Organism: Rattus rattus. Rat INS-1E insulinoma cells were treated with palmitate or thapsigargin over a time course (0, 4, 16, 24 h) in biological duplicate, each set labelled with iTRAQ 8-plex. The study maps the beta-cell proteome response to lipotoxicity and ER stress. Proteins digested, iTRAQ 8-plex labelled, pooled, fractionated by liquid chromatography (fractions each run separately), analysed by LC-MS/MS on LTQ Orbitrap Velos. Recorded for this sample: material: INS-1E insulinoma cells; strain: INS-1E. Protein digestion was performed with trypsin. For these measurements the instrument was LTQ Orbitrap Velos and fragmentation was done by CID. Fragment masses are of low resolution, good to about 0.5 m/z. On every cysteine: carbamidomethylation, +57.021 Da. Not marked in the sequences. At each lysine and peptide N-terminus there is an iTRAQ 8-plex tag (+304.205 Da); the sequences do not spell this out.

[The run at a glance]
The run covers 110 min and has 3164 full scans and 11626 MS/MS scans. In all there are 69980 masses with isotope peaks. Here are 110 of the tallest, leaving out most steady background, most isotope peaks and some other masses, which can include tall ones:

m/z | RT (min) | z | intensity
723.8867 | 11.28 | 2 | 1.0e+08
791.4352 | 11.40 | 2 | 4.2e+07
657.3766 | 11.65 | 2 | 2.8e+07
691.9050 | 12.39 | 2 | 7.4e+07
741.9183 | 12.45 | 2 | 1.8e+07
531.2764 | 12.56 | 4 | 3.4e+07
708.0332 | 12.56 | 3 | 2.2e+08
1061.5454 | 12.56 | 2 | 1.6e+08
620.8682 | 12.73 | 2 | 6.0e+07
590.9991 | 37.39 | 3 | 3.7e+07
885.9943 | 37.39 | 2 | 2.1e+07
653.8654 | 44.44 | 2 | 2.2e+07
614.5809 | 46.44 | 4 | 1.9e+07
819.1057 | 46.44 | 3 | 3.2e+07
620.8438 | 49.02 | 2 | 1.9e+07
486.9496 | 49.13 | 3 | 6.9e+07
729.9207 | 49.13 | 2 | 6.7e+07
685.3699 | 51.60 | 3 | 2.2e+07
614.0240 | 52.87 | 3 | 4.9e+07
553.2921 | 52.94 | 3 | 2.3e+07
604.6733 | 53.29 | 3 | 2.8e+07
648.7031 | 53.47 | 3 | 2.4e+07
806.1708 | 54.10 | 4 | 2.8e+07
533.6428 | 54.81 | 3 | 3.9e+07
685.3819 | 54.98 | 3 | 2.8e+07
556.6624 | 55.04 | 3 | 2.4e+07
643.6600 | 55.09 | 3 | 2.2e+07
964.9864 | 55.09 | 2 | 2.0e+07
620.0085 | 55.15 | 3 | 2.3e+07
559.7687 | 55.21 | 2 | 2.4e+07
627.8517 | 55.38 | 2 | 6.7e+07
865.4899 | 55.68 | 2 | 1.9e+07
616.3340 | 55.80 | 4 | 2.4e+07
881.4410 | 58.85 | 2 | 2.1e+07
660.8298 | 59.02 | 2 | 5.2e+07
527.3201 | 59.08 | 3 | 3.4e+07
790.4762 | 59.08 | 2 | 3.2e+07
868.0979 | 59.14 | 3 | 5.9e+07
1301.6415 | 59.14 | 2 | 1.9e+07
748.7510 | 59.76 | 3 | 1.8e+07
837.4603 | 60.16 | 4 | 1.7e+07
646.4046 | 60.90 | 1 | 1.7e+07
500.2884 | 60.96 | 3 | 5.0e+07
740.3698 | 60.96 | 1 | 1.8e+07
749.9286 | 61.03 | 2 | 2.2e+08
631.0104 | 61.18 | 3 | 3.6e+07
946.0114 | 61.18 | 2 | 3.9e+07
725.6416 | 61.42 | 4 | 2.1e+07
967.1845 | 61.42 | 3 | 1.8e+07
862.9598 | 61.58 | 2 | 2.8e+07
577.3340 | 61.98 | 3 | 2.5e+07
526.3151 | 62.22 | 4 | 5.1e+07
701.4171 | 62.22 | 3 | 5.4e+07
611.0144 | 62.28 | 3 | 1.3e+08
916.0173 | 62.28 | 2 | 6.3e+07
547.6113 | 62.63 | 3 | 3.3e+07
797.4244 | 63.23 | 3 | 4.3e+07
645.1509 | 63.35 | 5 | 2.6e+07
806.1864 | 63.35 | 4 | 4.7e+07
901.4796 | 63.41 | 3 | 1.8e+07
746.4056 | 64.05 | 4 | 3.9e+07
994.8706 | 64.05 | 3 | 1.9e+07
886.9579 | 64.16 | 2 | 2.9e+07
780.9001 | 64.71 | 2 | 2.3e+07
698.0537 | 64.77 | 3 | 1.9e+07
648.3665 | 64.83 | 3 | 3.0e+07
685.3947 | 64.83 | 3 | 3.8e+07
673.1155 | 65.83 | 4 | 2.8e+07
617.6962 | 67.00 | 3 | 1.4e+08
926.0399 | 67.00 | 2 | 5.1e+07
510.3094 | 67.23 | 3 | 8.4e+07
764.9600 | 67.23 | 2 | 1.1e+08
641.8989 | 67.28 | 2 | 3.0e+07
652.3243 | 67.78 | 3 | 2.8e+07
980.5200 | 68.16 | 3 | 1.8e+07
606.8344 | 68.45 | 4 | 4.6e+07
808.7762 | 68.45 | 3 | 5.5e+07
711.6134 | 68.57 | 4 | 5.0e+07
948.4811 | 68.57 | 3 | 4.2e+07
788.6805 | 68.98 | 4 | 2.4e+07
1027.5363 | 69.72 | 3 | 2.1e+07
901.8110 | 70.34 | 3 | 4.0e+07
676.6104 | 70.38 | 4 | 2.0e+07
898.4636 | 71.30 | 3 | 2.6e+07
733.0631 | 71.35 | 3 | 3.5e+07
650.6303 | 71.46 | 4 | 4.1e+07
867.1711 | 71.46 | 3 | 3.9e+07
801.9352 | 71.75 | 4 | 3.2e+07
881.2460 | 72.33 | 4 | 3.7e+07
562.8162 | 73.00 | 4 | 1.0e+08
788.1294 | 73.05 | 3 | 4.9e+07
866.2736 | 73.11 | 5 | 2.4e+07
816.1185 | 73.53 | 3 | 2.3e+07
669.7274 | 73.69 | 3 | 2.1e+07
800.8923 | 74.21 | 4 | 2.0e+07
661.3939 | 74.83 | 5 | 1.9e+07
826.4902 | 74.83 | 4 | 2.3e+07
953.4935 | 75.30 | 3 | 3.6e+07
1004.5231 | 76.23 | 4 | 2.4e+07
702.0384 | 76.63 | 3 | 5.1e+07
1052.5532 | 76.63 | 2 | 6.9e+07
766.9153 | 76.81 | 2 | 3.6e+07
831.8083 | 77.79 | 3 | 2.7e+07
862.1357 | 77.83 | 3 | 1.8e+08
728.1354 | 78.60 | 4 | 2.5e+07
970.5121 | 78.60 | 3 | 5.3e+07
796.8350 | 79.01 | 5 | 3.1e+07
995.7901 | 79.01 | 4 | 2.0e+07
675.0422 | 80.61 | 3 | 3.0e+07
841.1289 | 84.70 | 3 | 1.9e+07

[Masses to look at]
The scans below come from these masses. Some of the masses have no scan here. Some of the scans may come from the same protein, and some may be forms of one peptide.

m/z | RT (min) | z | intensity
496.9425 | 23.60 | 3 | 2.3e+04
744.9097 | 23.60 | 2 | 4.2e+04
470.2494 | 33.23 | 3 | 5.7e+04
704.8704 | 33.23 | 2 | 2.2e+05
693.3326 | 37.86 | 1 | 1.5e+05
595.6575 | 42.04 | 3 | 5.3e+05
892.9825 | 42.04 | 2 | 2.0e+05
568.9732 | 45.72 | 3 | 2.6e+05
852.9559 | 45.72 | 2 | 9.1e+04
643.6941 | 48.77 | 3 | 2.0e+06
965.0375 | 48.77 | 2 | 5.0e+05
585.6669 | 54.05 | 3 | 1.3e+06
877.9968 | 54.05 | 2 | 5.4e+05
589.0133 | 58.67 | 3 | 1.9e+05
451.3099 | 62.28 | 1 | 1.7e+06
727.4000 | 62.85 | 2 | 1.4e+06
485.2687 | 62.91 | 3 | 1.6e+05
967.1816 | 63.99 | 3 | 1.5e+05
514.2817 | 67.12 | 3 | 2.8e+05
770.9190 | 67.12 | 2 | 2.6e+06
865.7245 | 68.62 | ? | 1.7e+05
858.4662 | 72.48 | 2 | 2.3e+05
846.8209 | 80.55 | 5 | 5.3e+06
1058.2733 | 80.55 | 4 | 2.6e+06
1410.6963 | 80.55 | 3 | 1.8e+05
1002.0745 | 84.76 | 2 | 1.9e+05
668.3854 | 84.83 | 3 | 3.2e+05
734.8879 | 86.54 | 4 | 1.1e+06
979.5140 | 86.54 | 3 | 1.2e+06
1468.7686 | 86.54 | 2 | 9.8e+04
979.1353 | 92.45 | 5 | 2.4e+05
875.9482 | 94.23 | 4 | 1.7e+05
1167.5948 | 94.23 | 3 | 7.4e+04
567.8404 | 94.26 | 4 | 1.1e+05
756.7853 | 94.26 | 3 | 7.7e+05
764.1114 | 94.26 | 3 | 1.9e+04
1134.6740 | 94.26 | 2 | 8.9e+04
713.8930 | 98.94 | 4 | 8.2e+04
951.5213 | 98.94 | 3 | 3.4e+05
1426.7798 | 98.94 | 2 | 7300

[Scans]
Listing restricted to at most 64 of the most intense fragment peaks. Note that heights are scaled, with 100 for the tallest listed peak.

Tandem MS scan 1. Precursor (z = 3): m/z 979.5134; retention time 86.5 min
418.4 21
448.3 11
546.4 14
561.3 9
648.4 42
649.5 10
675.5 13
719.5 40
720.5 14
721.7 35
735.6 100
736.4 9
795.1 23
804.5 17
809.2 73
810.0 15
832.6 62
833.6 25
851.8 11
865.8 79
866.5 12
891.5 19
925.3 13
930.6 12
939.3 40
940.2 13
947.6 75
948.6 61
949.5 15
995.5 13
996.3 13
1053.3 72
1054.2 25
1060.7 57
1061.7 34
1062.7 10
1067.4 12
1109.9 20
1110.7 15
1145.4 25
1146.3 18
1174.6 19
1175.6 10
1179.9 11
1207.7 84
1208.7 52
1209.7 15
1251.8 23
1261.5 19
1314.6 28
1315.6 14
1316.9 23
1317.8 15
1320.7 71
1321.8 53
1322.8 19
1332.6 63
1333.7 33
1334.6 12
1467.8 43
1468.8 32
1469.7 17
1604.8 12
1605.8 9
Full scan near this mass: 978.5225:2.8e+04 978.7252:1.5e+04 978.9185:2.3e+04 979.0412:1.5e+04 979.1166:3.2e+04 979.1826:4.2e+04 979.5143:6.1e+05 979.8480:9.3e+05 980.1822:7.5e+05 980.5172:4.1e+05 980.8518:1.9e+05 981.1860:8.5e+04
Likeliest peptide: IQEESGPESAHFLFLDLASLSSVR (high)
Identified fragments: 448.3 -> y4, 561.3 -> y5, 648.4 -> y6, 719.5 -> y7, 832.6 -> y8, 947.6 -> y9, 1060.7 -> y10, 1207.7 -> y11, 1320.7 -> y12, 1467.8 -> y13, 1604.8 -> y14, 1067.4 -> y20^2+, 418.4 -> b1, 546.4 -> b2, 675.5 -> b3, 804.5 -> b4, 891.5 -> b5, 1174.6 -> b8, 1261.5 -> b9, 735.6 -> b11^2+, 809.2 -> b12^2+, 865.8 -> b13^2+, 939.3 -> b14^2+, 1053.3 -> b16^2+, 1109.9 -> b17^2+, 1145.4 -> b18^2+, 1314.6 -> b10-H2O, 1179.9 -> b19-H2O^2+, 995.5 -> b15^2+ or y18^2+, 1332.6 -> b10 or b22^2+, 649.5 -> y6 isotope, 720.5 -> y7 isotope, 833.6 -> y8 isotope, 1061.7 -> y10 isotope, 1175.6 -> b8 isotope, 1208.7 -> y11 isotope, 1321.8 -> y12 isotope, 1468.8 -> y13 isotope, 1605.8 -> y14 isotope

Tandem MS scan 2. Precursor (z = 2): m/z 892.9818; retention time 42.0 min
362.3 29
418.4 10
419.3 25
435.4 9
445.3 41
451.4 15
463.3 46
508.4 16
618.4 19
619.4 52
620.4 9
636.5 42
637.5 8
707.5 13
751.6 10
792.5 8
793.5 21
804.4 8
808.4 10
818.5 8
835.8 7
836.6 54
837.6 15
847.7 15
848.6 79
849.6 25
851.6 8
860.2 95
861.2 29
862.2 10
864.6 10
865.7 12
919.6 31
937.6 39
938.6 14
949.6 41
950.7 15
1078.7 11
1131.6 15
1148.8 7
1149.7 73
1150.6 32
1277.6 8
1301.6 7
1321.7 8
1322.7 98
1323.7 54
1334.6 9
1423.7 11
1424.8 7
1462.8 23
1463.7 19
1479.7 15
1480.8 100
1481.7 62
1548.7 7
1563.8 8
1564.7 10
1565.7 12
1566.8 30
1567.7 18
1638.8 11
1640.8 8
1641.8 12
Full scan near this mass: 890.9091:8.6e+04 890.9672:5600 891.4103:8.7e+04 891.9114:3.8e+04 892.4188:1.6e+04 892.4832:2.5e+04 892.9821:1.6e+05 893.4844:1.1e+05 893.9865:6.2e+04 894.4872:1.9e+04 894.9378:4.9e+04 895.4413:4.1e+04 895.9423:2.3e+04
Likeliest peptide: GTPFETPDQGK (high)
Identified fragments: 451.4 -> y1, 508.4 -> y2, 636.5 -> y3, 751.6 -> y4, 848.6 -> y5, 949.6 -> y6, 1078.7 -> y7, 1322.7 -> y9, 1423.7 -> y10, 362.3 -> b1, 463.3 -> b2, 707.5 -> b4, 836.6 -> b5, 937.6 -> b6, 1149.7 -> b8, 1277.6 -> b9, 1334.6 -> b10, 618.4 -> y3-H2O, 619.4 -> y3-NH3, 445.3 -> b2-H2O, 818.5 -> b5-H2O, 919.6 -> b6-H2O, 1131.6 -> b8-H2O, 435.4 -> a2, 620.4 -> y3-NH3 isotope, 637.5 -> y3 isotope, 837.6 -> b5 isotope, 849.6 -> y5 isotope, 938.6 -> b6 isotope, 950.7 -> y6 isotope, 1150.6 -> b8 isotope, 1323.7 -> y9 isotope, 1424.8 -> y10 isotope

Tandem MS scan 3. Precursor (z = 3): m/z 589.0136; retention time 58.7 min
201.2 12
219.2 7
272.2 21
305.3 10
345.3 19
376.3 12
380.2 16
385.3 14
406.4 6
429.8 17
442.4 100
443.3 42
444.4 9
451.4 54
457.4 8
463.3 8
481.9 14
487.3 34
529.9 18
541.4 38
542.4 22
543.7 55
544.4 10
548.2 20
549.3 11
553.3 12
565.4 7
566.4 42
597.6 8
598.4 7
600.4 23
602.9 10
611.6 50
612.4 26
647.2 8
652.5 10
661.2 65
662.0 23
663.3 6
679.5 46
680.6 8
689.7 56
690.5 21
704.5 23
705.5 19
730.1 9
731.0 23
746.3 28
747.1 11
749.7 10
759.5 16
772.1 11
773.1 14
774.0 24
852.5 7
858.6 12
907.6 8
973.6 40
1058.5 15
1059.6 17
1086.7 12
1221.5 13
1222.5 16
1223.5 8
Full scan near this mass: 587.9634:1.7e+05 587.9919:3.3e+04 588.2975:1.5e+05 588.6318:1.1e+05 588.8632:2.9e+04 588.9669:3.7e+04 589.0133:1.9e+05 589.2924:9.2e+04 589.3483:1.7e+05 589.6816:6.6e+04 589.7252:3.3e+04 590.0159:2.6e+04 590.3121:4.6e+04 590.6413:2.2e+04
Likeliest peptide: ASPQAVDLLDK (high)
Identified fragments: 451.4 -> y1, 566.4 -> y2, 679.5 -> y3, 907.6 -> y5, 376.3 -> b1, 463.3 -> b2, 759.5 -> b5, 380.2 -> b5^2+, 858.6 -> b6, 429.8 -> b6^2+, 973.6 -> b7, 487.3 -> b7^2+, 1086.7 -> b8, 543.7 -> b8^2+, 600.4 -> b9^2+, 680.6 -> y3 isotope

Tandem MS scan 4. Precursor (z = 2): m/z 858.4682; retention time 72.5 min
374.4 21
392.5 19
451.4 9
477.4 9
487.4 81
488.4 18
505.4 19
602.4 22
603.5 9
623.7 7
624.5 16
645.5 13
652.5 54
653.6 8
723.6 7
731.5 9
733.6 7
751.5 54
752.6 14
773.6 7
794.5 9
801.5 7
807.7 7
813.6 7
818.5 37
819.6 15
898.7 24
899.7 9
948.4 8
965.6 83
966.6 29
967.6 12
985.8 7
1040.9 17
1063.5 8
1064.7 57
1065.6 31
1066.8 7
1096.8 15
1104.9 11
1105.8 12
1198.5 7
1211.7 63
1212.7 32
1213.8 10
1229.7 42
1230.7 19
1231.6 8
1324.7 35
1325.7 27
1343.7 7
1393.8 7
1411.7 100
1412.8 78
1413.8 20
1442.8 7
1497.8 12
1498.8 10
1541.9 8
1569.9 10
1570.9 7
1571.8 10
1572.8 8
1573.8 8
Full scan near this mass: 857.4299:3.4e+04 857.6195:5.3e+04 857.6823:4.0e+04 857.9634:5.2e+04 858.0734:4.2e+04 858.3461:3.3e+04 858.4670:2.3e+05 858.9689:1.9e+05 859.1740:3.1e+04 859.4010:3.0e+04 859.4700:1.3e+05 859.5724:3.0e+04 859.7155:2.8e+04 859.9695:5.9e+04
Likeliest peptide: SLFVFSEDNVVR (high)
Identified fragments: 487.4 -> y4, 602.4 -> y5, 731.5 -> y6, 818.5 -> y7, 965.6 -> y8, 1064.7 -> y9, 1211.7 -> y10, 1324.7 -> y11, 392.5 -> b1, 505.4 -> b2, 652.5 -> b3, 751.5 -> b4, 898.7 -> b5, 985.8 -> b6, 1229.7 -> b8, 1343.7 -> b9, 1442.8 -> b10, 1541.9 -> b11, 801.5 -> y7-NH3, 948.4 -> y8-NH3, 733.6 -> b4-H2O, 1096.8 -> b7-H2O, 477.4 -> a2, 624.5 -> a3, 723.6 -> a4, 488.4 -> y4 isotope, 603.5 -> y5 isotope, 653.6 -> b3 isotope, 752.6 -> b4 isotope, 819.6 -> y7 isotope, 899.7 -> b5 isotope, 966.6 -> y8 isotope, 1065.6 -> y9 isotope, 1212.7 -> y10 isotope, 1230.7 -> b8 isotope, 1325.7 -> y11 isotope

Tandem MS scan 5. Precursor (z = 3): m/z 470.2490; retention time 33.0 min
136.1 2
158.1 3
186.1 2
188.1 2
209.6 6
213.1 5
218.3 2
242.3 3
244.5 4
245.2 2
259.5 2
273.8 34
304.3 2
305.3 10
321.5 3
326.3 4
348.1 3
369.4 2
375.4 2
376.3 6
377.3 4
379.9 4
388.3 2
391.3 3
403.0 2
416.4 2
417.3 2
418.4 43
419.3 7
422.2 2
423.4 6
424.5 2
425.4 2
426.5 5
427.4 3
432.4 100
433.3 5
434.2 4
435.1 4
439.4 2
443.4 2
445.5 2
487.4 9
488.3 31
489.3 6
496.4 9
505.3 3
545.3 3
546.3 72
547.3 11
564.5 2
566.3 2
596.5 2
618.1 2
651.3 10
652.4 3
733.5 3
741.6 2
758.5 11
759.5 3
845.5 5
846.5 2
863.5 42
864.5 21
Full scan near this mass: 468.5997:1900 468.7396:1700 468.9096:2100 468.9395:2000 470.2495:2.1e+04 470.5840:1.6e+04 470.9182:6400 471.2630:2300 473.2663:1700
Likeliest peptide: IQPDYPSER (high)
Identified fragments: 391.3 -> y3, 488.3 -> y4, 651.3 -> y5, 326.3 -> y5^2+, 863.5 -> y7, 432.4 -> y7^2+, 496.4 -> y8^2+, 418.4 -> b1, 546.3 -> b2, 273.8 -> b2^2+, 758.5 -> b4, 158.1 -> y1-NH3, 487.4 -> y8-H2O^2+, 136.1 -> Y immonium, 419.3 -> b1 isotope, 489.3 -> y4 isotope, 547.3 -> b2 isotope, 652.4 -> y5 isotope, 759.5 -> b4 isotope, 864.5 -> y7 isotope

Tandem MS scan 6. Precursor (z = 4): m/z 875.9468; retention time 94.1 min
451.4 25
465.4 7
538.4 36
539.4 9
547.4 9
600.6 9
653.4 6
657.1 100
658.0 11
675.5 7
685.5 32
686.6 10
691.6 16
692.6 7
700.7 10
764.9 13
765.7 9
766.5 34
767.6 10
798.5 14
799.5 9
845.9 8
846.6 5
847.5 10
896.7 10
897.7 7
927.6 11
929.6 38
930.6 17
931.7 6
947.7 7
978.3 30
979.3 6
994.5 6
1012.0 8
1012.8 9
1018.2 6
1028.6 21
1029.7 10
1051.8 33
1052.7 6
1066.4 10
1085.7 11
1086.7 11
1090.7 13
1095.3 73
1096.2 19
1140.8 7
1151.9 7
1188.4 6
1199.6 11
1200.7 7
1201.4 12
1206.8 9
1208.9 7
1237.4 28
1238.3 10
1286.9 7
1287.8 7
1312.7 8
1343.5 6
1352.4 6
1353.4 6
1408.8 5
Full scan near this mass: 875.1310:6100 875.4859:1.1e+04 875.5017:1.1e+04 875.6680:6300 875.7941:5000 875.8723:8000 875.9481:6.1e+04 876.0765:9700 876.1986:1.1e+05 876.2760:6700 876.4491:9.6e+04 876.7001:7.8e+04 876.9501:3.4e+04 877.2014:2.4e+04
Likeliest peptide: SCTLYVGNLSFYTTEEQIYELFSK (high)
Identified fragments: 451.4 -> y1, 538.4 -> y2, 685.5 -> y3, 798.5 -> y4, 927.6 -> y5, 1090.7 -> y6, 896.7 -> y12^2+, 978.3 -> y13^2+, 1051.8 -> y14^2+, 1095.3 -> y15^2+, 1151.9 -> y16^2+, 1208.9 -> y17^2+, 1237.4 -> y18^2+, 1286.9 -> y19^2+, 653.4 -> b3, 766.5 -> b4, 929.6 -> b5, 1028.6 -> b6, 1199.6 -> b8, 600.6 -> b8^2+, 1312.7 -> b9, 657.1 -> b9^2+, 700.7 -> b10^2+, 1352.4 -> b20^2+, 1408.8 -> b21^2+, 947.7 -> b14-H2O^2+, 1140.8 -> b17-H2O^2+, 1085.7 -> b7 or b16^2+, 539.4 -> y2 isotope, 686.6 -> y3 isotope, 767.6 -> b4 isotope, 799.5 -> y4 isotope, 930.6 -> b5 isotope, 1029.7 -> b6 isotope, 1200.7 -> b8 isotope

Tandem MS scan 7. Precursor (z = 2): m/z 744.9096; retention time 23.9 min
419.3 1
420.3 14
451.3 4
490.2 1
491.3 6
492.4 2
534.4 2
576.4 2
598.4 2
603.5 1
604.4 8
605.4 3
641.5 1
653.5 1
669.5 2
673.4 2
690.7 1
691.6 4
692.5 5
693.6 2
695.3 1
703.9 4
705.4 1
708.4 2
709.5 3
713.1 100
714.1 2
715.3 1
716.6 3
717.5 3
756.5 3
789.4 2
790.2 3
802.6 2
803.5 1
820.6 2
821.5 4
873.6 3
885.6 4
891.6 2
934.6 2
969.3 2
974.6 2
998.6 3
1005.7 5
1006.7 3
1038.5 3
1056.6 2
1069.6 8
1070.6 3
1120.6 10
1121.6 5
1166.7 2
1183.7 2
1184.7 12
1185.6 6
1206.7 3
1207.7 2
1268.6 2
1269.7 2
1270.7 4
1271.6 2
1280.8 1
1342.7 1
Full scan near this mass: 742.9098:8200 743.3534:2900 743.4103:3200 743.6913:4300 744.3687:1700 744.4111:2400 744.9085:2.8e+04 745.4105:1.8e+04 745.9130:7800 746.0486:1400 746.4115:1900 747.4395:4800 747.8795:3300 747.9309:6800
Likeliest peptide: DALESAM[+15.9949]K (high)
Identified fragments: 451.3 -> y1, 598.4 -> y2, 756.5 -> y4, 885.6 -> y5, 998.6 -> y6, 1069.6 -> y7, 420.3 -> b1, 491.3 -> b2, 604.4 -> b3, 820.6 -> b5, 891.6 -> b6, 1038.5 -> b7, 873.6 -> b6-H2O, 576.4 -> a3, 492.4 -> b2 isotope, 605.4 -> b3 isotope, 1070.6 -> y7 isotope

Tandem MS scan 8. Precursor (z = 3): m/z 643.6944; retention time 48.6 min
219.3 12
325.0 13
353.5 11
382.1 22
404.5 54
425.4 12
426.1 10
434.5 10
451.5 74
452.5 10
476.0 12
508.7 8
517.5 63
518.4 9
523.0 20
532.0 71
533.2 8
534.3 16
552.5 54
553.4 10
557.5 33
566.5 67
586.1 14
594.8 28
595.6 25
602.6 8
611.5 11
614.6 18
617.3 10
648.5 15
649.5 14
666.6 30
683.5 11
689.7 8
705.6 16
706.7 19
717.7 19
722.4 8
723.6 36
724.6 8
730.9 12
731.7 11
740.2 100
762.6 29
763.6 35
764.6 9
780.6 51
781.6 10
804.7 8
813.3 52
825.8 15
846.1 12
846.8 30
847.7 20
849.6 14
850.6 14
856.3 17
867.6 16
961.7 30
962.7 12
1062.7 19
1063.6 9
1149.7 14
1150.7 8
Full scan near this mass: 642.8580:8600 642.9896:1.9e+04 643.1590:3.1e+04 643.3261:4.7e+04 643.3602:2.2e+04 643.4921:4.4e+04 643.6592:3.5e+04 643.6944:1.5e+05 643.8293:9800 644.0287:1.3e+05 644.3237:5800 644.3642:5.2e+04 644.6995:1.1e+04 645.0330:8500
Likeliest peptide: VLLSEDTSGGNTK (high)
Identified fragments: 451.5 -> y1, 552.5 -> y2, 666.6 -> y3, 723.6 -> y4, 780.6 -> y5, 867.6 -> y6, 763.6 -> y12^2+, 404.5 -> b1, 517.5 -> b2, 717.7 -> b4, 846.8 -> b5, 961.7 -> b6, 1062.7 -> b7, 532.0 -> b7^2+, 1149.7 -> b8, 740.2 -> b12^2+, 648.5 -> y3-H2O, 705.6 -> y4-H2O, 762.6 -> y5-H2O, 849.6 -> y6-H2O, 850.6 -> y6-NH3, 476.0 -> y7-H2O^2+, 523.0 -> b7-H2O^2+, 566.5 -> b8-H2O^2+, 602.6 -> a3, 434.5 -> y6^2+ or y1-NH3, 452.5 -> y1 isotope, 518.4 -> b2 isotope, 553.4 -> y2 isotope, 724.6 -> y4 isotope, 781.6 -> y5 isotope, 847.7 -> b5 isotope, 962.7 -> b6 isotope, 1063.6 -> b7 isotope, 1150.7 -> b8 isotope

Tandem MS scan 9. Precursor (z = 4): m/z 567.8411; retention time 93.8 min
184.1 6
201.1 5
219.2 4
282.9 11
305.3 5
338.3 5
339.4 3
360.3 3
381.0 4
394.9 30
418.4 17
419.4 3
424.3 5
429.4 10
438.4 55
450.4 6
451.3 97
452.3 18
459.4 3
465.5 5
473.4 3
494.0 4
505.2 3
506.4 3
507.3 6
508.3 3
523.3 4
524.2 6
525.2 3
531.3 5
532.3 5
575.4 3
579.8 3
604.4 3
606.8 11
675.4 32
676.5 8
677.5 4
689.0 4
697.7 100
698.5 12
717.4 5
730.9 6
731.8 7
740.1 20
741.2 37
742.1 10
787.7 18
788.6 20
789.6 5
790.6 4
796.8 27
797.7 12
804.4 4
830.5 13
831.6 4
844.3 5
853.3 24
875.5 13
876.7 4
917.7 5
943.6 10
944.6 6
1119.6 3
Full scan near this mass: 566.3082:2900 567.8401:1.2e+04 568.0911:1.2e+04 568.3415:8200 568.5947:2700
Likeliest peptide: IEQLSPFPFDLLLK (high)
Identified fragments: 451.3 -> y1, 282.9 -> y2^2+, 575.4 -> y7^2+, 697.7 -> y9^2+, 741.2 -> y10^2+, 418.4 -> b1, 675.4 -> b3, 394.9 -> b4^2+, 875.5 -> b5, 438.4 -> b5^2+, 1119.6 -> b7, 740.1 -> b10^2+, 796.8 -> b11^2+, 853.3 -> b12^2+, 730.9 -> b10-H2O^2+, 787.7 -> b11-H2O^2+, 788.6 -> b4 or y11-H2O^2+, 419.4 -> b1 isotope, 452.3 -> y1 isotope, 676.5 -> b3 isotope, 876.7 -> b5 isotope

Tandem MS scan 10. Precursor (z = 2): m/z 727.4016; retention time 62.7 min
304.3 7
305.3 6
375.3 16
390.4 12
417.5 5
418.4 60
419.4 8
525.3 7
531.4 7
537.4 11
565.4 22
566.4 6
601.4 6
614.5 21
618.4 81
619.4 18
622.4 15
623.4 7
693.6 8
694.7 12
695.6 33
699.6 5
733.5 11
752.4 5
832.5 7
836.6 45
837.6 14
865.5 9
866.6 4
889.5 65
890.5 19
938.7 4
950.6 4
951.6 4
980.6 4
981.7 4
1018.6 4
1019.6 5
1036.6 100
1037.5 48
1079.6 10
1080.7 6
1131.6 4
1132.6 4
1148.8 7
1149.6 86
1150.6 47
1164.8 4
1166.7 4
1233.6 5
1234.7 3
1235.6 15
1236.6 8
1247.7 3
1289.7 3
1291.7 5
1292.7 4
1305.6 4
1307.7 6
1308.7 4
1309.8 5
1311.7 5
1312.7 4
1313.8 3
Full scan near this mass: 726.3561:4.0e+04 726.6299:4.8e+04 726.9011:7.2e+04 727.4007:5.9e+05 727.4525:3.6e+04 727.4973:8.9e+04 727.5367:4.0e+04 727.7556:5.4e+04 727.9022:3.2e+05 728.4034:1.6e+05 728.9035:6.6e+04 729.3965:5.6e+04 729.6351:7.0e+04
Likeliest peptide: LFGVDNESLR (high)
Identified fragments: 375.3 -> y3, 618.4 -> y5, 733.5 -> y6, 832.5 -> y7, 889.5 -> y8, 1036.6 -> y9, 418.4 -> b1, 565.4 -> b2, 622.4 -> b3, 836.6 -> b5, 950.6 -> b6, 1079.6 -> b7, 1166.7 -> b8, 601.4 -> y5-NH3, 1018.6 -> y9-H2O, 1019.6 -> y9-NH3, 1149.6 -> b8-NH3, 390.4 -> a1, 537.4 -> a2, 693.6 -> a4, 419.4 -> b1 isotope, 566.4 -> b2 isotope, 619.4 -> y5 isotope, 623.4 -> b3 isotope, 837.6 -> b5 isotope, 890.5 -> y8 isotope, 1037.5 -> y9 isotope, 1080.7 -> b7 isotope, 1150.6 -> b8-NH3 isotope

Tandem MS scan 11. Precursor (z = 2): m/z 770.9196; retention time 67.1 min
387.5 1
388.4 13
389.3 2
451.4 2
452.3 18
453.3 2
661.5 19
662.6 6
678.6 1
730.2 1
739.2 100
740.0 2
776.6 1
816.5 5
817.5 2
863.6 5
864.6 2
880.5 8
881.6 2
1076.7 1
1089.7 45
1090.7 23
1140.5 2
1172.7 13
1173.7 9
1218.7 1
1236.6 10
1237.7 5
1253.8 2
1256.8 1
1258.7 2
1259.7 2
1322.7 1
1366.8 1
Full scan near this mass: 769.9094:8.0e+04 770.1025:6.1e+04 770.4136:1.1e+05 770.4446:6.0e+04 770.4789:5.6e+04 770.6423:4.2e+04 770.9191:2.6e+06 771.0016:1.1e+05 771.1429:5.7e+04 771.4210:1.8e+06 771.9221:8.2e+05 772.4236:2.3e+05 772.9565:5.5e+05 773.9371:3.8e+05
Likeliest peptide: M[+15.9949]PESDFLIIR (high)
Identified fragments: 661.5 -> y5, 863.6 -> y7, 1089.7 -> y9, 452.3 -> b1, 880.5 -> b5, 1253.8 -> b8, 1366.8 -> b9, 1236.6 -> b8-NH3, 453.3 -> b1 isotope, 662.6 -> y5 isotope, 864.6 -> y7 isotope, 881.6 -> b5 isotope, 1090.7 -> y9 isotope, 1237.7 -> b8-NH3 isotope

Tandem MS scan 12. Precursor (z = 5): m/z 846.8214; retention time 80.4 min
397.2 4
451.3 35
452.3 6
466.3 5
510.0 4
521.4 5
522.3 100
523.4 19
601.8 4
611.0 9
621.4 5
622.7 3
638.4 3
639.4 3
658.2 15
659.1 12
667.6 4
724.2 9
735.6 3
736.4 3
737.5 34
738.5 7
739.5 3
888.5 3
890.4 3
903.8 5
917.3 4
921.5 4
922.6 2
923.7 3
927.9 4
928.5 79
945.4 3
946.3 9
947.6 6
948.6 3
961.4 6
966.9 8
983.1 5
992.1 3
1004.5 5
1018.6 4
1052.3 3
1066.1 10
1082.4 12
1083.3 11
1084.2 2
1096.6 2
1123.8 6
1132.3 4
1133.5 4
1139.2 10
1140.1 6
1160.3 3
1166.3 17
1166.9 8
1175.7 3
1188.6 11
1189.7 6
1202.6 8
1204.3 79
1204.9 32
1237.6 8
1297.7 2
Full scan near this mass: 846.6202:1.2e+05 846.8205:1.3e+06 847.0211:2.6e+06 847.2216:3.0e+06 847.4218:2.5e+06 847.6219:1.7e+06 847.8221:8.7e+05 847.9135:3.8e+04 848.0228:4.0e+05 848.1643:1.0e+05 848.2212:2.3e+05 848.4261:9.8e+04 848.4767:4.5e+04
Likeliest peptide: M[+15.9949]GEVPLADSILCDGLTDAFHNYHM[+15.9949]GITAENVAK (fairly high)
Identified fragments: 451.3 -> y1, 522.3 -> y2, 621.4 -> y3, 735.6 -> y4, 638.4 -> b3, 737.5 -> b4, 947.6 -> b6, 1133.5 -> b8, 611.0 -> b9^2+, 724.2 -> b11^2+, 1166.3 -> b29^3+, 1204.3 -> b30^3+, 1188.6 -> y9-H2O, 1202.6 -> b9-H2O, 523.4 -> y2 isotope, 738.5 -> b4 isotope, 948.6 -> b6 isotope

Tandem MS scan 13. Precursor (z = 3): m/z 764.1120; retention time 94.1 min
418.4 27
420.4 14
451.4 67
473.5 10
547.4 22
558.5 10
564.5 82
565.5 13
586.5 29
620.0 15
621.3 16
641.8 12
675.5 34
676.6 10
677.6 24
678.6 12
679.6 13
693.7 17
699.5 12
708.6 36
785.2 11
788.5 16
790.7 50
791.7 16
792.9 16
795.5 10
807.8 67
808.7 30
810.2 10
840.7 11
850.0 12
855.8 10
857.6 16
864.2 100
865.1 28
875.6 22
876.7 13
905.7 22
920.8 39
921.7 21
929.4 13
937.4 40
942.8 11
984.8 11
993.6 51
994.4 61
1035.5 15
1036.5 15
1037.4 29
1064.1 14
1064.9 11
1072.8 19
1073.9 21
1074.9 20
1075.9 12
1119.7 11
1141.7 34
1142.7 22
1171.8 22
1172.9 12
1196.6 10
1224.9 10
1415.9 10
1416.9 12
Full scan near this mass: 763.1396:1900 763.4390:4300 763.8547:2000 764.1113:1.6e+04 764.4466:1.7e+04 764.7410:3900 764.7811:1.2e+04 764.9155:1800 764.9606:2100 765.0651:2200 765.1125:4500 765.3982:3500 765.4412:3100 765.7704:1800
Compared with scan 9, the neutral mass is about 21.98 Da heavier. Recurring here: that scan's b1, b3, b5, b7 and y1. Shifted by that mass, divided by the ion's charge: scan 9's b11^2+ to 807.8, b12^2+ to 864.2, y7^2+ to 586.5, y9^2+ to 708.6.
Likeliest peptide: IEQLSPFPFDLLLK with a sodium ion in place of a proton (+21.982 Da) (unlocalised) (fairly high)
Identified fragments: 451.4 -> y1, 564.5 -> y2, 677.6 -> y3, 790.7 -> y4, 1171.8 -> y7, 586.5 -> y7^2+, 1415.9 -> y9, 708.6 -> y9^2+, 937.4 -> y13^2+, 418.4 -> b1, 547.4 -> b2, 675.5 -> b3, 788.5 -> b4, 875.6 -> b5, 1119.7 -> b7, 807.8 -> b11^2+, 864.2 -> b12^2+, 920.8 -> b13^2+, 857.6 -> b5-H2O, 565.5 -> y2 isotope, 676.6 -> b3 isotope, 678.6 -> y3 isotope, 791.7 -> y4 isotope, 876.7 -> b5 isotope, 1172.9 -> y7 isotope

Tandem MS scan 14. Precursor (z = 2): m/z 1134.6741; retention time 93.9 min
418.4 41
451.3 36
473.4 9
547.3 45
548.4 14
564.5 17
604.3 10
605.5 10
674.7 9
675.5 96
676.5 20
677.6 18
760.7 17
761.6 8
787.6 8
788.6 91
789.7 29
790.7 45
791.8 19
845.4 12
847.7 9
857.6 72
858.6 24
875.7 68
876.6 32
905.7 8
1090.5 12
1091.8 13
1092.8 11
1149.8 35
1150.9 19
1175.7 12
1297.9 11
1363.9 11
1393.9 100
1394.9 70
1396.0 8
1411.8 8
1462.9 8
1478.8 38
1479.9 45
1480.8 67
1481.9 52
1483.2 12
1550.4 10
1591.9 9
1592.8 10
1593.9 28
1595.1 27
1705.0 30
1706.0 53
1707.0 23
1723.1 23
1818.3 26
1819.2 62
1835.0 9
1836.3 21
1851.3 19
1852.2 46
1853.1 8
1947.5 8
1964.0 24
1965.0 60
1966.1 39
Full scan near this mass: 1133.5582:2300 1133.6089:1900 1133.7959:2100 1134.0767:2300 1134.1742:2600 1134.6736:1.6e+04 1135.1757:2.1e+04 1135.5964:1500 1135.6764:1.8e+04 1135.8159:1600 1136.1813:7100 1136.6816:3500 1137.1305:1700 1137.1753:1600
Same neutral mass as scan 9, in a different charge state and at about the same time. Shared peaks include scan 9's b1, b3, b5 and y1.
Likeliest peptide: IEQLSPFPFDLLLK (high)
Identified fragments: 451.3 -> y1, 564.5 -> y2, 790.7 -> y4, 905.7 -> y5, 1149.8 -> y7, 1393.9 -> y9, 1480.8 -> y10, 1593.9 -> y11, 1851.3 -> y13, 418.4 -> b1, 547.3 -> b2, 675.5 -> b3, 788.6 -> b4, 875.7 -> b5, 1363.9 -> b9, 1478.8 -> b10, 1591.9 -> b11, 1705.0 -> b12, 1818.3 -> b13, 1462.9 -> y10-H2O, 857.6 -> b5-H2O, 760.7 -> a4, 847.7 -> a5, 1091.8 -> a7, 548.4 -> b2 isotope, 676.5 -> b3 isotope, 789.7 -> b4 isotope, 791.8 -> y4 isotope, 876.6 -> b5 isotope, 1150.9 -> y7 isotope, 1394.9 -> y9 isotope, 1481.9 -> y10 isotope, 1592.8 -> b11 isotope, 1595.1 -> y11 isotope

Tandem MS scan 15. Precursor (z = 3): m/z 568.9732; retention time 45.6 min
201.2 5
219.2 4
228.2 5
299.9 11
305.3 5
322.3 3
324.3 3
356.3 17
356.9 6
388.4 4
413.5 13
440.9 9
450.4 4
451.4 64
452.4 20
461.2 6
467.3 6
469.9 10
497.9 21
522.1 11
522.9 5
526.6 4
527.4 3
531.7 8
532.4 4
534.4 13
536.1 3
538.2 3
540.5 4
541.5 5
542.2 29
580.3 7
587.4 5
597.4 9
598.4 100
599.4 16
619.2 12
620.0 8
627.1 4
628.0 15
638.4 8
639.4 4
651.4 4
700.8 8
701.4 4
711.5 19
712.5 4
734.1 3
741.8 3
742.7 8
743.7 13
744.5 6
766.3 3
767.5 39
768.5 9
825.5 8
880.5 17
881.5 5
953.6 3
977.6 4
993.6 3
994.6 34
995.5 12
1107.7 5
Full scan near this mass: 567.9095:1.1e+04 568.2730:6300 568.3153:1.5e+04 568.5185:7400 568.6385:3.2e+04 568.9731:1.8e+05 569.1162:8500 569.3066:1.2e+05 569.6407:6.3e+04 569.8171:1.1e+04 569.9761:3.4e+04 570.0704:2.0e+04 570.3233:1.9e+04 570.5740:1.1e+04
Likeliest peptide: M[+15.9949]DAELNIM[+15.9949]K (high)
Identified fragments: 451.4 -> y1, 598.4 -> y2, 299.9 -> y2^2+, 711.5 -> y3, 356.3 -> y3^2+, 825.5 -> y4, 413.5 -> y4^2+, 469.9 -> y5^2+, 534.4 -> y6^2+, 638.4 -> b3, 767.5 -> b4, 880.5 -> b5, 440.9 -> b5^2+, 994.6 -> b6, 497.9 -> b6^2+, 1107.7 -> b7, 628.0 -> b8^2+, 599.4 -> y2 isotope, 639.4 -> b3 isotope, 712.5 -> y3 isotope, 768.5 -> b4 isotope, 881.5 -> b5 isotope, 995.5 -> b6 isotope

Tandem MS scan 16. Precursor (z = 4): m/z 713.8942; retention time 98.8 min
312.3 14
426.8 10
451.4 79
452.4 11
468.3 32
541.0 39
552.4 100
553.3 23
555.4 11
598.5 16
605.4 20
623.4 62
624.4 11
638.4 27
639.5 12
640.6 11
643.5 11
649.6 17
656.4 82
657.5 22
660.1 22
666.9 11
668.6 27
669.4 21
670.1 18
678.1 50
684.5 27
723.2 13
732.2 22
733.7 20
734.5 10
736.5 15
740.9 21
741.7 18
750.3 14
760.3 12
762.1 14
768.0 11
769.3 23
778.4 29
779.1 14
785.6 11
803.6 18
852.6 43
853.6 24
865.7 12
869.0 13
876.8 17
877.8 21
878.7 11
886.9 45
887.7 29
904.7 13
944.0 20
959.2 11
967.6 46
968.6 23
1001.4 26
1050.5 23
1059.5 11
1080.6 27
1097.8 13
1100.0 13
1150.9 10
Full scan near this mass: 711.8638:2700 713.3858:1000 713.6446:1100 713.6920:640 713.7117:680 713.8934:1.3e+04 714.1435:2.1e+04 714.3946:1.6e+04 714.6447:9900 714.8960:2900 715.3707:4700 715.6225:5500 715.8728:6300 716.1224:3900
Likeliest peptide: YSTPVDIW[+31.9898]SIGTIFAELATK (medium)
Identified fragments: 451.4 -> y1, 552.4 -> y2, 623.4 -> y3, 312.3 -> y3^2+, 736.5 -> y4, 865.7 -> y5, 678.1 -> y10^2+, 734.5 -> y11^2+, 886.9 -> y13^2+, 944.0 -> y14^2+, 1001.4 -> y15^2+, 468.3 -> b1, 555.4 -> b2, 656.4 -> b3, 852.6 -> b5, 967.6 -> b6, 1080.6 -> b7, 541.0 -> b7^2+, 959.2 -> b14^2+, 605.4 -> y3-H2O, 740.9 -> b10-H2O^2+, 778.4 -> b11^2+ or y12^2+, 452.4 -> y1 isotope, 553.3 -> y2 isotope, 624.4 -> y3 isotope, 657.5 -> b3 isotope, 853.6 -> b5 isotope, 968.6 -> b6 isotope

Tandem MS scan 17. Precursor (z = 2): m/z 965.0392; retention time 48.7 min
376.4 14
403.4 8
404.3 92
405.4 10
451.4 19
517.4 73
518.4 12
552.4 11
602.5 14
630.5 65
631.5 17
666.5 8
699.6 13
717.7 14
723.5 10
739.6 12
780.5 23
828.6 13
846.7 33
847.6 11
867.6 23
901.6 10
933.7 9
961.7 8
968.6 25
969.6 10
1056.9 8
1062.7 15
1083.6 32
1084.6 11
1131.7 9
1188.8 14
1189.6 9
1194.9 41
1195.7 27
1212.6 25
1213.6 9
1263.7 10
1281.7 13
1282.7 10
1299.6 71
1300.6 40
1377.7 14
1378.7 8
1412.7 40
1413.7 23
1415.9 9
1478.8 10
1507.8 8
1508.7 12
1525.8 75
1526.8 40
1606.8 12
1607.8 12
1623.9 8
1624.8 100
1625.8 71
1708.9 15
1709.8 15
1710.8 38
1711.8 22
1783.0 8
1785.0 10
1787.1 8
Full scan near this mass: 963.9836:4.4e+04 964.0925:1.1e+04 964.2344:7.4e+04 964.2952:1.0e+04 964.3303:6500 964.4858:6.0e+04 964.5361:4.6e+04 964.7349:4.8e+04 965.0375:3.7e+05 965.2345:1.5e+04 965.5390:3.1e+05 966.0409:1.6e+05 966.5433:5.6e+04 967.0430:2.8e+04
The same neutral mass as scan 8, in a different charge state and at about the same time. The peaks in common include scan 8's b6, b7, y1, y2, y3, y4, y5 and y6.
Likeliest peptide: VLLSEDTSGGNTK (high)
Identified fragments: 451.4 -> y1, 552.4 -> y2, 666.5 -> y3, 723.5 -> y4, 780.5 -> y5, 867.6 -> y6, 968.6 -> y7, 1083.6 -> y8, 1212.6 -> y9, 1299.6 -> y10, 1412.7 -> y11, 1525.8 -> y12, 404.3 -> b1, 517.4 -> b2, 630.5 -> b3, 717.7 -> b4, 846.7 -> b5, 961.7 -> b6, 1062.7 -> b7, 1263.7 -> b10, 1377.7 -> b11, 1478.8 -> b12, 1281.7 -> y10-H2O, 1507.8 -> y12-H2O, 1508.7 -> y12-NH3, 699.6 -> b4-H2O, 828.6 -> b5-H2O, 1131.7 -> b8-H2O, 376.4 -> a1, 602.5 -> a3, 405.4 -> b1 isotope, 518.4 -> b2 isotope, 631.5 -> b3 isotope, 847.6 -> b5 isotope, 969.6 -> y7 isotope, 1084.6 -> y8 isotope, 1213.6 -> y9 isotope, 1300.6 -> y10 isotope, 1378.7 -> b11 isotope, 1413.7 -> y11 isotope, 1526.8 -> y12 isotope

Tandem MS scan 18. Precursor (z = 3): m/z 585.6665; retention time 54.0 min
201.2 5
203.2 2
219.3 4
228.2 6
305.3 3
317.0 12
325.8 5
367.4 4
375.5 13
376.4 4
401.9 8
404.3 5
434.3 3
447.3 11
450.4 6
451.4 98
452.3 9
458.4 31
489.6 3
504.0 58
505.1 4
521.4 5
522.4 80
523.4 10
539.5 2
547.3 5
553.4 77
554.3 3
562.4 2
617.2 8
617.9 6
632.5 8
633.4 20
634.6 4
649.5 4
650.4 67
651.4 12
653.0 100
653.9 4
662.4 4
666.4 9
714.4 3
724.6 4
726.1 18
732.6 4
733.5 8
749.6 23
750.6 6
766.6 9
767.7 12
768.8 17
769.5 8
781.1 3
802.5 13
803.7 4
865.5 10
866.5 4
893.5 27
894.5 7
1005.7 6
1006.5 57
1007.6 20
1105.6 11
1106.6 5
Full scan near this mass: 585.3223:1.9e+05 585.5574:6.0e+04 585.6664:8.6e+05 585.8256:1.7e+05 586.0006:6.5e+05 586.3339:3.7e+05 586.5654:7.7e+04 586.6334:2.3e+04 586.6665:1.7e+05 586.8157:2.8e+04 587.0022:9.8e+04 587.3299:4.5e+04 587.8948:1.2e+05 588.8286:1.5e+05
Likeliest peptide: EIDACIVQAK (high)
Identified fragments: 451.4 -> y1, 522.4 -> y2, 650.4 -> y3, 325.8 -> y3^2+, 749.6 -> y4, 375.5 -> y4^2+, 662.4 -> b3, 733.5 -> b4, 893.5 -> b5, 447.3 -> b5^2+, 1006.5 -> b6, 504.0 -> b6^2+, 1105.6 -> b7, 553.4 -> b7^2+, 653.0 -> b9^2+, 632.5 -> y3-H2O, 633.4 -> y3-NH3, 865.5 -> a5, 452.3 -> y1 isotope, 523.4 -> y2 isotope, 634.6 -> y3-NH3 isotope, 651.4 -> y3 isotope, 750.6 -> y4 isotope, 894.5 -> b5 isotope, 1007.6 -> b6 isotope, 1106.6 -> b7 isotope

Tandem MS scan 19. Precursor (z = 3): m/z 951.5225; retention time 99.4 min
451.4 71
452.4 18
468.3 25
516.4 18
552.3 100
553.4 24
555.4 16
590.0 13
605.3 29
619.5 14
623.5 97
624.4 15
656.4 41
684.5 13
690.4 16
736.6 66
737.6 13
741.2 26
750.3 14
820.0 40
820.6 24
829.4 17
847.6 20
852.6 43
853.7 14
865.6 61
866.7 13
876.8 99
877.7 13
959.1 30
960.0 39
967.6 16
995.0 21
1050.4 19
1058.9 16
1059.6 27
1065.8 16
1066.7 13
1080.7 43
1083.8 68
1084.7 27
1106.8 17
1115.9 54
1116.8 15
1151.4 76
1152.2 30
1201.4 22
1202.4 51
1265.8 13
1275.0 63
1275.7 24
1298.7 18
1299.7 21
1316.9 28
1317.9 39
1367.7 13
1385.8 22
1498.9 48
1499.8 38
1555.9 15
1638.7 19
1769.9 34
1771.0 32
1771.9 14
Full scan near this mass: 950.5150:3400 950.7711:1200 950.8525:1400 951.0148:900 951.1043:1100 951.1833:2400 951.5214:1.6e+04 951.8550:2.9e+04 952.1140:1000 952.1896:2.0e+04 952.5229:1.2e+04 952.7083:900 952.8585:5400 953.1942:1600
Likeliest peptide: YSTPVDIW[+31.9898]SIGTIFAELATK (fairly high)
Identified fragments: 451.4 -> y1, 552.3 -> y2, 623.5 -> y3, 736.6 -> y4, 865.6 -> y5, 1083.8 -> y7, 468.3 -> b1, 555.4 -> b2, 656.4 -> b3, 852.6 -> b5, 967.6 -> b6, 1080.7 -> b7, 1298.7 -> b8, 1385.8 -> b9, 1498.9 -> b10, 750.3 -> b10^2+, 1555.9 -> b11, 829.4 -> b12^2+, 1769.9 -> b13, 959.1 -> b14^2+, 995.0 -> b15^2+, 1115.9 -> b17^2+, 1151.4 -> b18^2+, 847.6 -> y5-H2O, 1065.8 -> y7-H2O, 1367.7 -> b9-H2O, 741.2 -> b10-H2O^2+, 820.0 -> b12-H2O^2+, 876.8 -> b13-H2O^2+, 1106.8 -> b17-H2O^2+, 1050.4 -> b16-H2O^2+ or y16^2+, 452.4 -> y1 isotope, 553.4 -> y2 isotope, 624.4 -> y3 isotope, 737.6 -> y4 isotope, 853.7 -> b5 isotope, 866.7 -> y5 isotope, 1066.7 -> y7-H2O isotope, 1084.7 -> y7 isotope, 1499.8 -> b10 isotope, 1771.0 -> b13 isotope

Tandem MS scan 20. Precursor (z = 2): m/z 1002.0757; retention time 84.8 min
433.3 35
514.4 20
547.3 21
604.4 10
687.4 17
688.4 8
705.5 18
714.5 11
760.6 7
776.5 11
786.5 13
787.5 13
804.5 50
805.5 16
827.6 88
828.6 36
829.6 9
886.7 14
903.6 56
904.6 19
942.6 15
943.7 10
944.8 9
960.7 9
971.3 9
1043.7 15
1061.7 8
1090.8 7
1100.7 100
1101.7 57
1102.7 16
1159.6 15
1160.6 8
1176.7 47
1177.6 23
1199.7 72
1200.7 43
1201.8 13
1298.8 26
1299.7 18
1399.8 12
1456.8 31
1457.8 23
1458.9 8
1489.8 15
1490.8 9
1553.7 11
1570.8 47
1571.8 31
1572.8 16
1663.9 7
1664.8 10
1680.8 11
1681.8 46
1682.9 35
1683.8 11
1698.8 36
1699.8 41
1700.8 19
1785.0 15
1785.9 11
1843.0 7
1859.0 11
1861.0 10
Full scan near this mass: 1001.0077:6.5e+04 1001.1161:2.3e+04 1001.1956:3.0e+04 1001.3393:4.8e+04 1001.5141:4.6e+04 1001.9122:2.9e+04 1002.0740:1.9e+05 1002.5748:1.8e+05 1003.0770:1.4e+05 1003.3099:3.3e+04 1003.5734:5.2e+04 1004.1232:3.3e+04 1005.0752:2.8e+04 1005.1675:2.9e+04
Likeliest peptide: QNGTVVGTDIAELLLR (high)
Identified fragments: 514.4 -> y4, 714.5 -> y6, 827.6 -> y7, 942.6 -> y8, 1043.7 -> y9, 1100.7 -> y10, 1199.7 -> y11, 1298.8 -> y12, 1399.8 -> y13, 1456.8 -> y14, 1570.8 -> y15, 433.3 -> b1, 547.3 -> b2, 604.4 -> b3, 705.5 -> b4, 804.5 -> b5, 903.6 -> b6, 960.7 -> b7, 1061.7 -> b8, 1176.7 -> b9, 1489.8 -> b12, 687.4 -> b4-H2O, 786.5 -> b5-H2O, 1159.6 -> b9-NH3, 776.5 -> a5, 805.5 -> b5 isotope, 828.6 -> y7 isotope, 904.6 -> b6 isotope, 943.7 -> y8 isotope, 1101.7 -> y10 isotope, 1160.6 -> b9-NH3 isotope, 1177.6 -> b9 isotope, 1200.7 -> y11 isotope, 1299.7 -> y12 isotope, 1457.8 -> y14 isotope, 1490.8 -> b12 isotope, 1571.8 -> y15 isotope

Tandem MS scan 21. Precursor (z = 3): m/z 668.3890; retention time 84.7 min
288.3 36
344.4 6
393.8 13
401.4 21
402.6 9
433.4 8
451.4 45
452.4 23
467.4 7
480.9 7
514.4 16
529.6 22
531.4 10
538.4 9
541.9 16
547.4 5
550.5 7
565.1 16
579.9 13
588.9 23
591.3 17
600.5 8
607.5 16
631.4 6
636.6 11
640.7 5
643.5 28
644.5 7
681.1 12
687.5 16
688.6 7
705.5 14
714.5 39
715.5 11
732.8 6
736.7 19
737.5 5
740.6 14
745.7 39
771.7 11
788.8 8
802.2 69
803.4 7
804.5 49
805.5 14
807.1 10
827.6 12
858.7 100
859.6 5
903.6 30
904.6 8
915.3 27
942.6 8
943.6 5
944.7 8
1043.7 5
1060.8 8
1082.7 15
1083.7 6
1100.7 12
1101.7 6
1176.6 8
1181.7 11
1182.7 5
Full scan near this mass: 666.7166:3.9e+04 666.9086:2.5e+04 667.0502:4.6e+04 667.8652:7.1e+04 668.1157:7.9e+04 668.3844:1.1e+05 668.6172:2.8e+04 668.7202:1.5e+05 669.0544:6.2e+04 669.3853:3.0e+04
Same neutral mass as scan 20, in a different charge state and at about the same time. Recurring here: that scan's b4, b5, b6, b9, y4, y6, y7 and y10.
Likeliest peptide: QNGTVVGTDIAELLLR (fairly high)
Identified fragments: 288.3 -> y2, 401.4 -> y3, 514.4 -> y4, 643.5 -> y5, 714.5 -> y6, 827.6 -> y7, 1100.7 -> y10, 600.5 -> y11^2+, 433.4 -> b1, 547.4 -> b2, 705.5 -> b4, 804.5 -> b5, 903.6 -> b6, 480.9 -> b7^2+, 531.4 -> b8^2+, 1176.6 -> b9, 588.9 -> b9^2+, 681.1 -> b11^2+, 745.7 -> b12^2+, 802.2 -> b13^2+, 858.7 -> b14^2+, 915.3 -> b15^2+, 1082.7 -> y10-H2O, 541.9 -> y10-H2O^2+, 1181.7 -> y11-H2O, 687.5 -> b4-H2O, 579.9 -> b9-H2O^2+, 636.6 -> b10-H2O^2+, 736.7 -> b12-H2O^2+, 942.6 -> y8 or b7-H2O, 644.5 -> y5 isotope, 688.6 -> b4-H2O isotope, 715.5 -> y6 isotope, 805.5 -> b5 isotope, 904.6 -> b6 isotope, 1083.7 -> y10-H2O isotope, 1101.7 -> y10 isotope

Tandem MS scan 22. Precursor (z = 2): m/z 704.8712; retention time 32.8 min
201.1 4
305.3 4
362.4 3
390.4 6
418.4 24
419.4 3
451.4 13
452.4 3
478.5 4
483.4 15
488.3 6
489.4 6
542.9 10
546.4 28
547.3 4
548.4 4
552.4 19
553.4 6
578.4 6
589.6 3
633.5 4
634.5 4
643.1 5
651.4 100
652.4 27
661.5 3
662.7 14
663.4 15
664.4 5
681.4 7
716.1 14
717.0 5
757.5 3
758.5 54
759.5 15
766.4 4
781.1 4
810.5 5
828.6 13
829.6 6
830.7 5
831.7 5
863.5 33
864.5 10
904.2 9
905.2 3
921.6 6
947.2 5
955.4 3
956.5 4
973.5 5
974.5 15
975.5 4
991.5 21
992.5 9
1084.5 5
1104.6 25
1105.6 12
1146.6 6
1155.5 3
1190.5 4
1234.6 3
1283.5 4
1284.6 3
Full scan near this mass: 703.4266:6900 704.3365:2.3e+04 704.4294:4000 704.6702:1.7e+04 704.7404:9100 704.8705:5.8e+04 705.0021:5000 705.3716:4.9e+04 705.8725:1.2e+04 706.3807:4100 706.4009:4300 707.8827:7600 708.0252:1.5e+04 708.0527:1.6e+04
The same neutral mass as scan 5, at another charge and at about the same time. Shared peaks include that scan's b1, b2, b4, y4, y5 and y7.
Likeliest peptide: IQPDYPSER (high)
Identified fragments: 488.3 -> y4, 651.4 -> y5, 766.4 -> y6, 863.5 -> y7, 991.5 -> y8, 418.4 -> b1, 546.4 -> b2, 758.5 -> b4, 921.6 -> b5, 1234.6 -> b8, 973.5 -> y8-H2O, 974.5 -> y8-NH3, 390.4 -> a1, 419.4 -> b1 isotope, 547.3 -> b2 isotope, 652.4 -> y5 isotope, 759.5 -> b4 isotope, 864.5 -> y7 isotope, 975.5 -> y8-NH3 isotope, 992.5 -> y8 isotope

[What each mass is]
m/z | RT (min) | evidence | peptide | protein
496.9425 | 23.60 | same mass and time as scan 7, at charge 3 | DALESAM[+15.9949]K | Sec16a
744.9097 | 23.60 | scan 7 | DALESAM[+15.9949]K | Sec16a
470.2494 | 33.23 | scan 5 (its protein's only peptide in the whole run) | IQPDYPSER | Sap130 (rests on one peptide)
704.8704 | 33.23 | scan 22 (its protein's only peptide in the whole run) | IQPDYPSER | Sap130 (rests on one peptide)
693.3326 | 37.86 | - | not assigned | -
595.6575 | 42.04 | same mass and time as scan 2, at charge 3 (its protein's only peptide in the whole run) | GTPFETPDQGK | Ormdl3 (rests on one peptide)
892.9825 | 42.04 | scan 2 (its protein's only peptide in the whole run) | GTPFETPDQGK | Ormdl3 (rests on one peptide)
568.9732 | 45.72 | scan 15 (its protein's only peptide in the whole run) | M[+15.9949]DAELNIM[+15.9949]K | Crybg3 (rests on one peptide)
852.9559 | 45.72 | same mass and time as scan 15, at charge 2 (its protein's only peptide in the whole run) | M[+15.9949]DAELNIM[+15.9949]K | Crybg3 (rests on one peptide)
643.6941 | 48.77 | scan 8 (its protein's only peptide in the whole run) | VLLSEDTSGGNTK | Slc11a2 (rests on one peptide)
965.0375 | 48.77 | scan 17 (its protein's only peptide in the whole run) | VLLSEDTSGGNTK | Slc11a2 (rests on one peptide)
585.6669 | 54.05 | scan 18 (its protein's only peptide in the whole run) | EIDACIVQAK | Reep4 (rests on one peptide)
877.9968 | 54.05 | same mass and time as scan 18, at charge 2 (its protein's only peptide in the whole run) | EIDACIVQAK | Reep4 (rests on one peptide)
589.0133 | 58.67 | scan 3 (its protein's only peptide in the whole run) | ASPQAVDLLDK | Mapk13 (rests on one peptide)
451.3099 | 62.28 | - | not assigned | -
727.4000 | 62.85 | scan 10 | LFGVDNESLR | Igtp
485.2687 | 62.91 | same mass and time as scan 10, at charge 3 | LFGVDNESLR | Igtp
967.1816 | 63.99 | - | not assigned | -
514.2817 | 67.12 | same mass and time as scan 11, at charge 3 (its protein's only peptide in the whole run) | M[+15.9949]PESDFLIIR | Taf1 (rests on one peptide)
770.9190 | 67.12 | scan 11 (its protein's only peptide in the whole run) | M[+15.9949]PESDFLIIR | Taf1 (rests on one peptide)
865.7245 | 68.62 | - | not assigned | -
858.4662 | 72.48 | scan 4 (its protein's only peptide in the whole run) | SLFVFSEDNVVR | Cacna1b (rests on one peptide)
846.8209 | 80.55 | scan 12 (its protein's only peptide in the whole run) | M[+15.9949]GEVPLADSILCDGLTDAFHNYHM[+15.9949]GITAENVAK | Acat2 (rests on one peptide)
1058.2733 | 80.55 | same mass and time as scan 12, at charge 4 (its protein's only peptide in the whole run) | M[+15.9949]GEVPLADSILCDGLTDAFHNYHM[+15.9949]GITAENVAK | Acat2 (rests on one peptide)
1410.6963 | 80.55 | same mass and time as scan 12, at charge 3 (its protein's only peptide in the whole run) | M[+15.9949]GEVPLADSILCDGLTDAFHNYHM[+15.9949]GITAENVAK | Acat2 (rests on one peptide)
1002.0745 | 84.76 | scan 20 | QNGTVVGTDIAELLLR | Sec16a
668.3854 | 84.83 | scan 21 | QNGTVVGTDIAELLLR | Sec16a
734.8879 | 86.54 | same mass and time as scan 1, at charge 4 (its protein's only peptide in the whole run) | IQEESGPESAHFLFLDLASLSSVR | Dhrsx (rests on one peptide)
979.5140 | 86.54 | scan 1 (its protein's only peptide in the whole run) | IQEESGPESAHFLFLDLASLSSVR | Dhrsx (rests on one peptide)
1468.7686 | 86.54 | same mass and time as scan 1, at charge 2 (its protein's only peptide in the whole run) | IQEESGPESAHFLFLDLASLSSVR | Dhrsx (rests on one peptide)
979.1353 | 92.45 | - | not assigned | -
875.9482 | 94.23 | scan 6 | SCTLYVGNLSFYTTEEQIYELFSK | Ncbp2
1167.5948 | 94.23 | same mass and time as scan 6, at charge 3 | SCTLYVGNLSFYTTEEQIYELFSK | Ncbp2
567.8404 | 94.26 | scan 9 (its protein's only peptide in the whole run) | IEQLSPFPFDLLLK | Ogdh (rests on one peptide)
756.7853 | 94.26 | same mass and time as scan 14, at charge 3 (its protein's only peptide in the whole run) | IEQLSPFPFDLLLK | Ogdh (rests on one peptide)
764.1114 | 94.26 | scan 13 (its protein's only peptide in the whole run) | IEQLSPFPFDLLLK plus a sodium ion in place of a proton (+21.982 Da), site not determined | Ogdh (rests on one peptide)
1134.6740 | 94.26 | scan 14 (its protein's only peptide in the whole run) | IEQLSPFPFDLLLK | Ogdh (rests on one peptide)
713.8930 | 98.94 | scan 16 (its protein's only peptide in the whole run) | YSTPVDIW[+31.9898]SIGTIFAELATK (uncertain) | Cdk1, if the peptide is right (rests on one peptide)
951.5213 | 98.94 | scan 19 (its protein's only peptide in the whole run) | YSTPVDIW[+31.9898]SIGTIFAELATK | Cdk1 (rests on one peptide)
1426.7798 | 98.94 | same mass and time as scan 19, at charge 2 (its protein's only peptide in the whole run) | YSTPVDIW[+31.9898]SIGTIFAELATK | Cdk1 (rests on one peptide)

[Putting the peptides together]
- Scans 7, 20 and 21: 2 peptides of Protein transport protein sec16 (Sec16a, A0A8I5ZTA3, Rattus norvegicus). These scans cover residues 1550-1565 and 1635-1642 of its 2366 residues.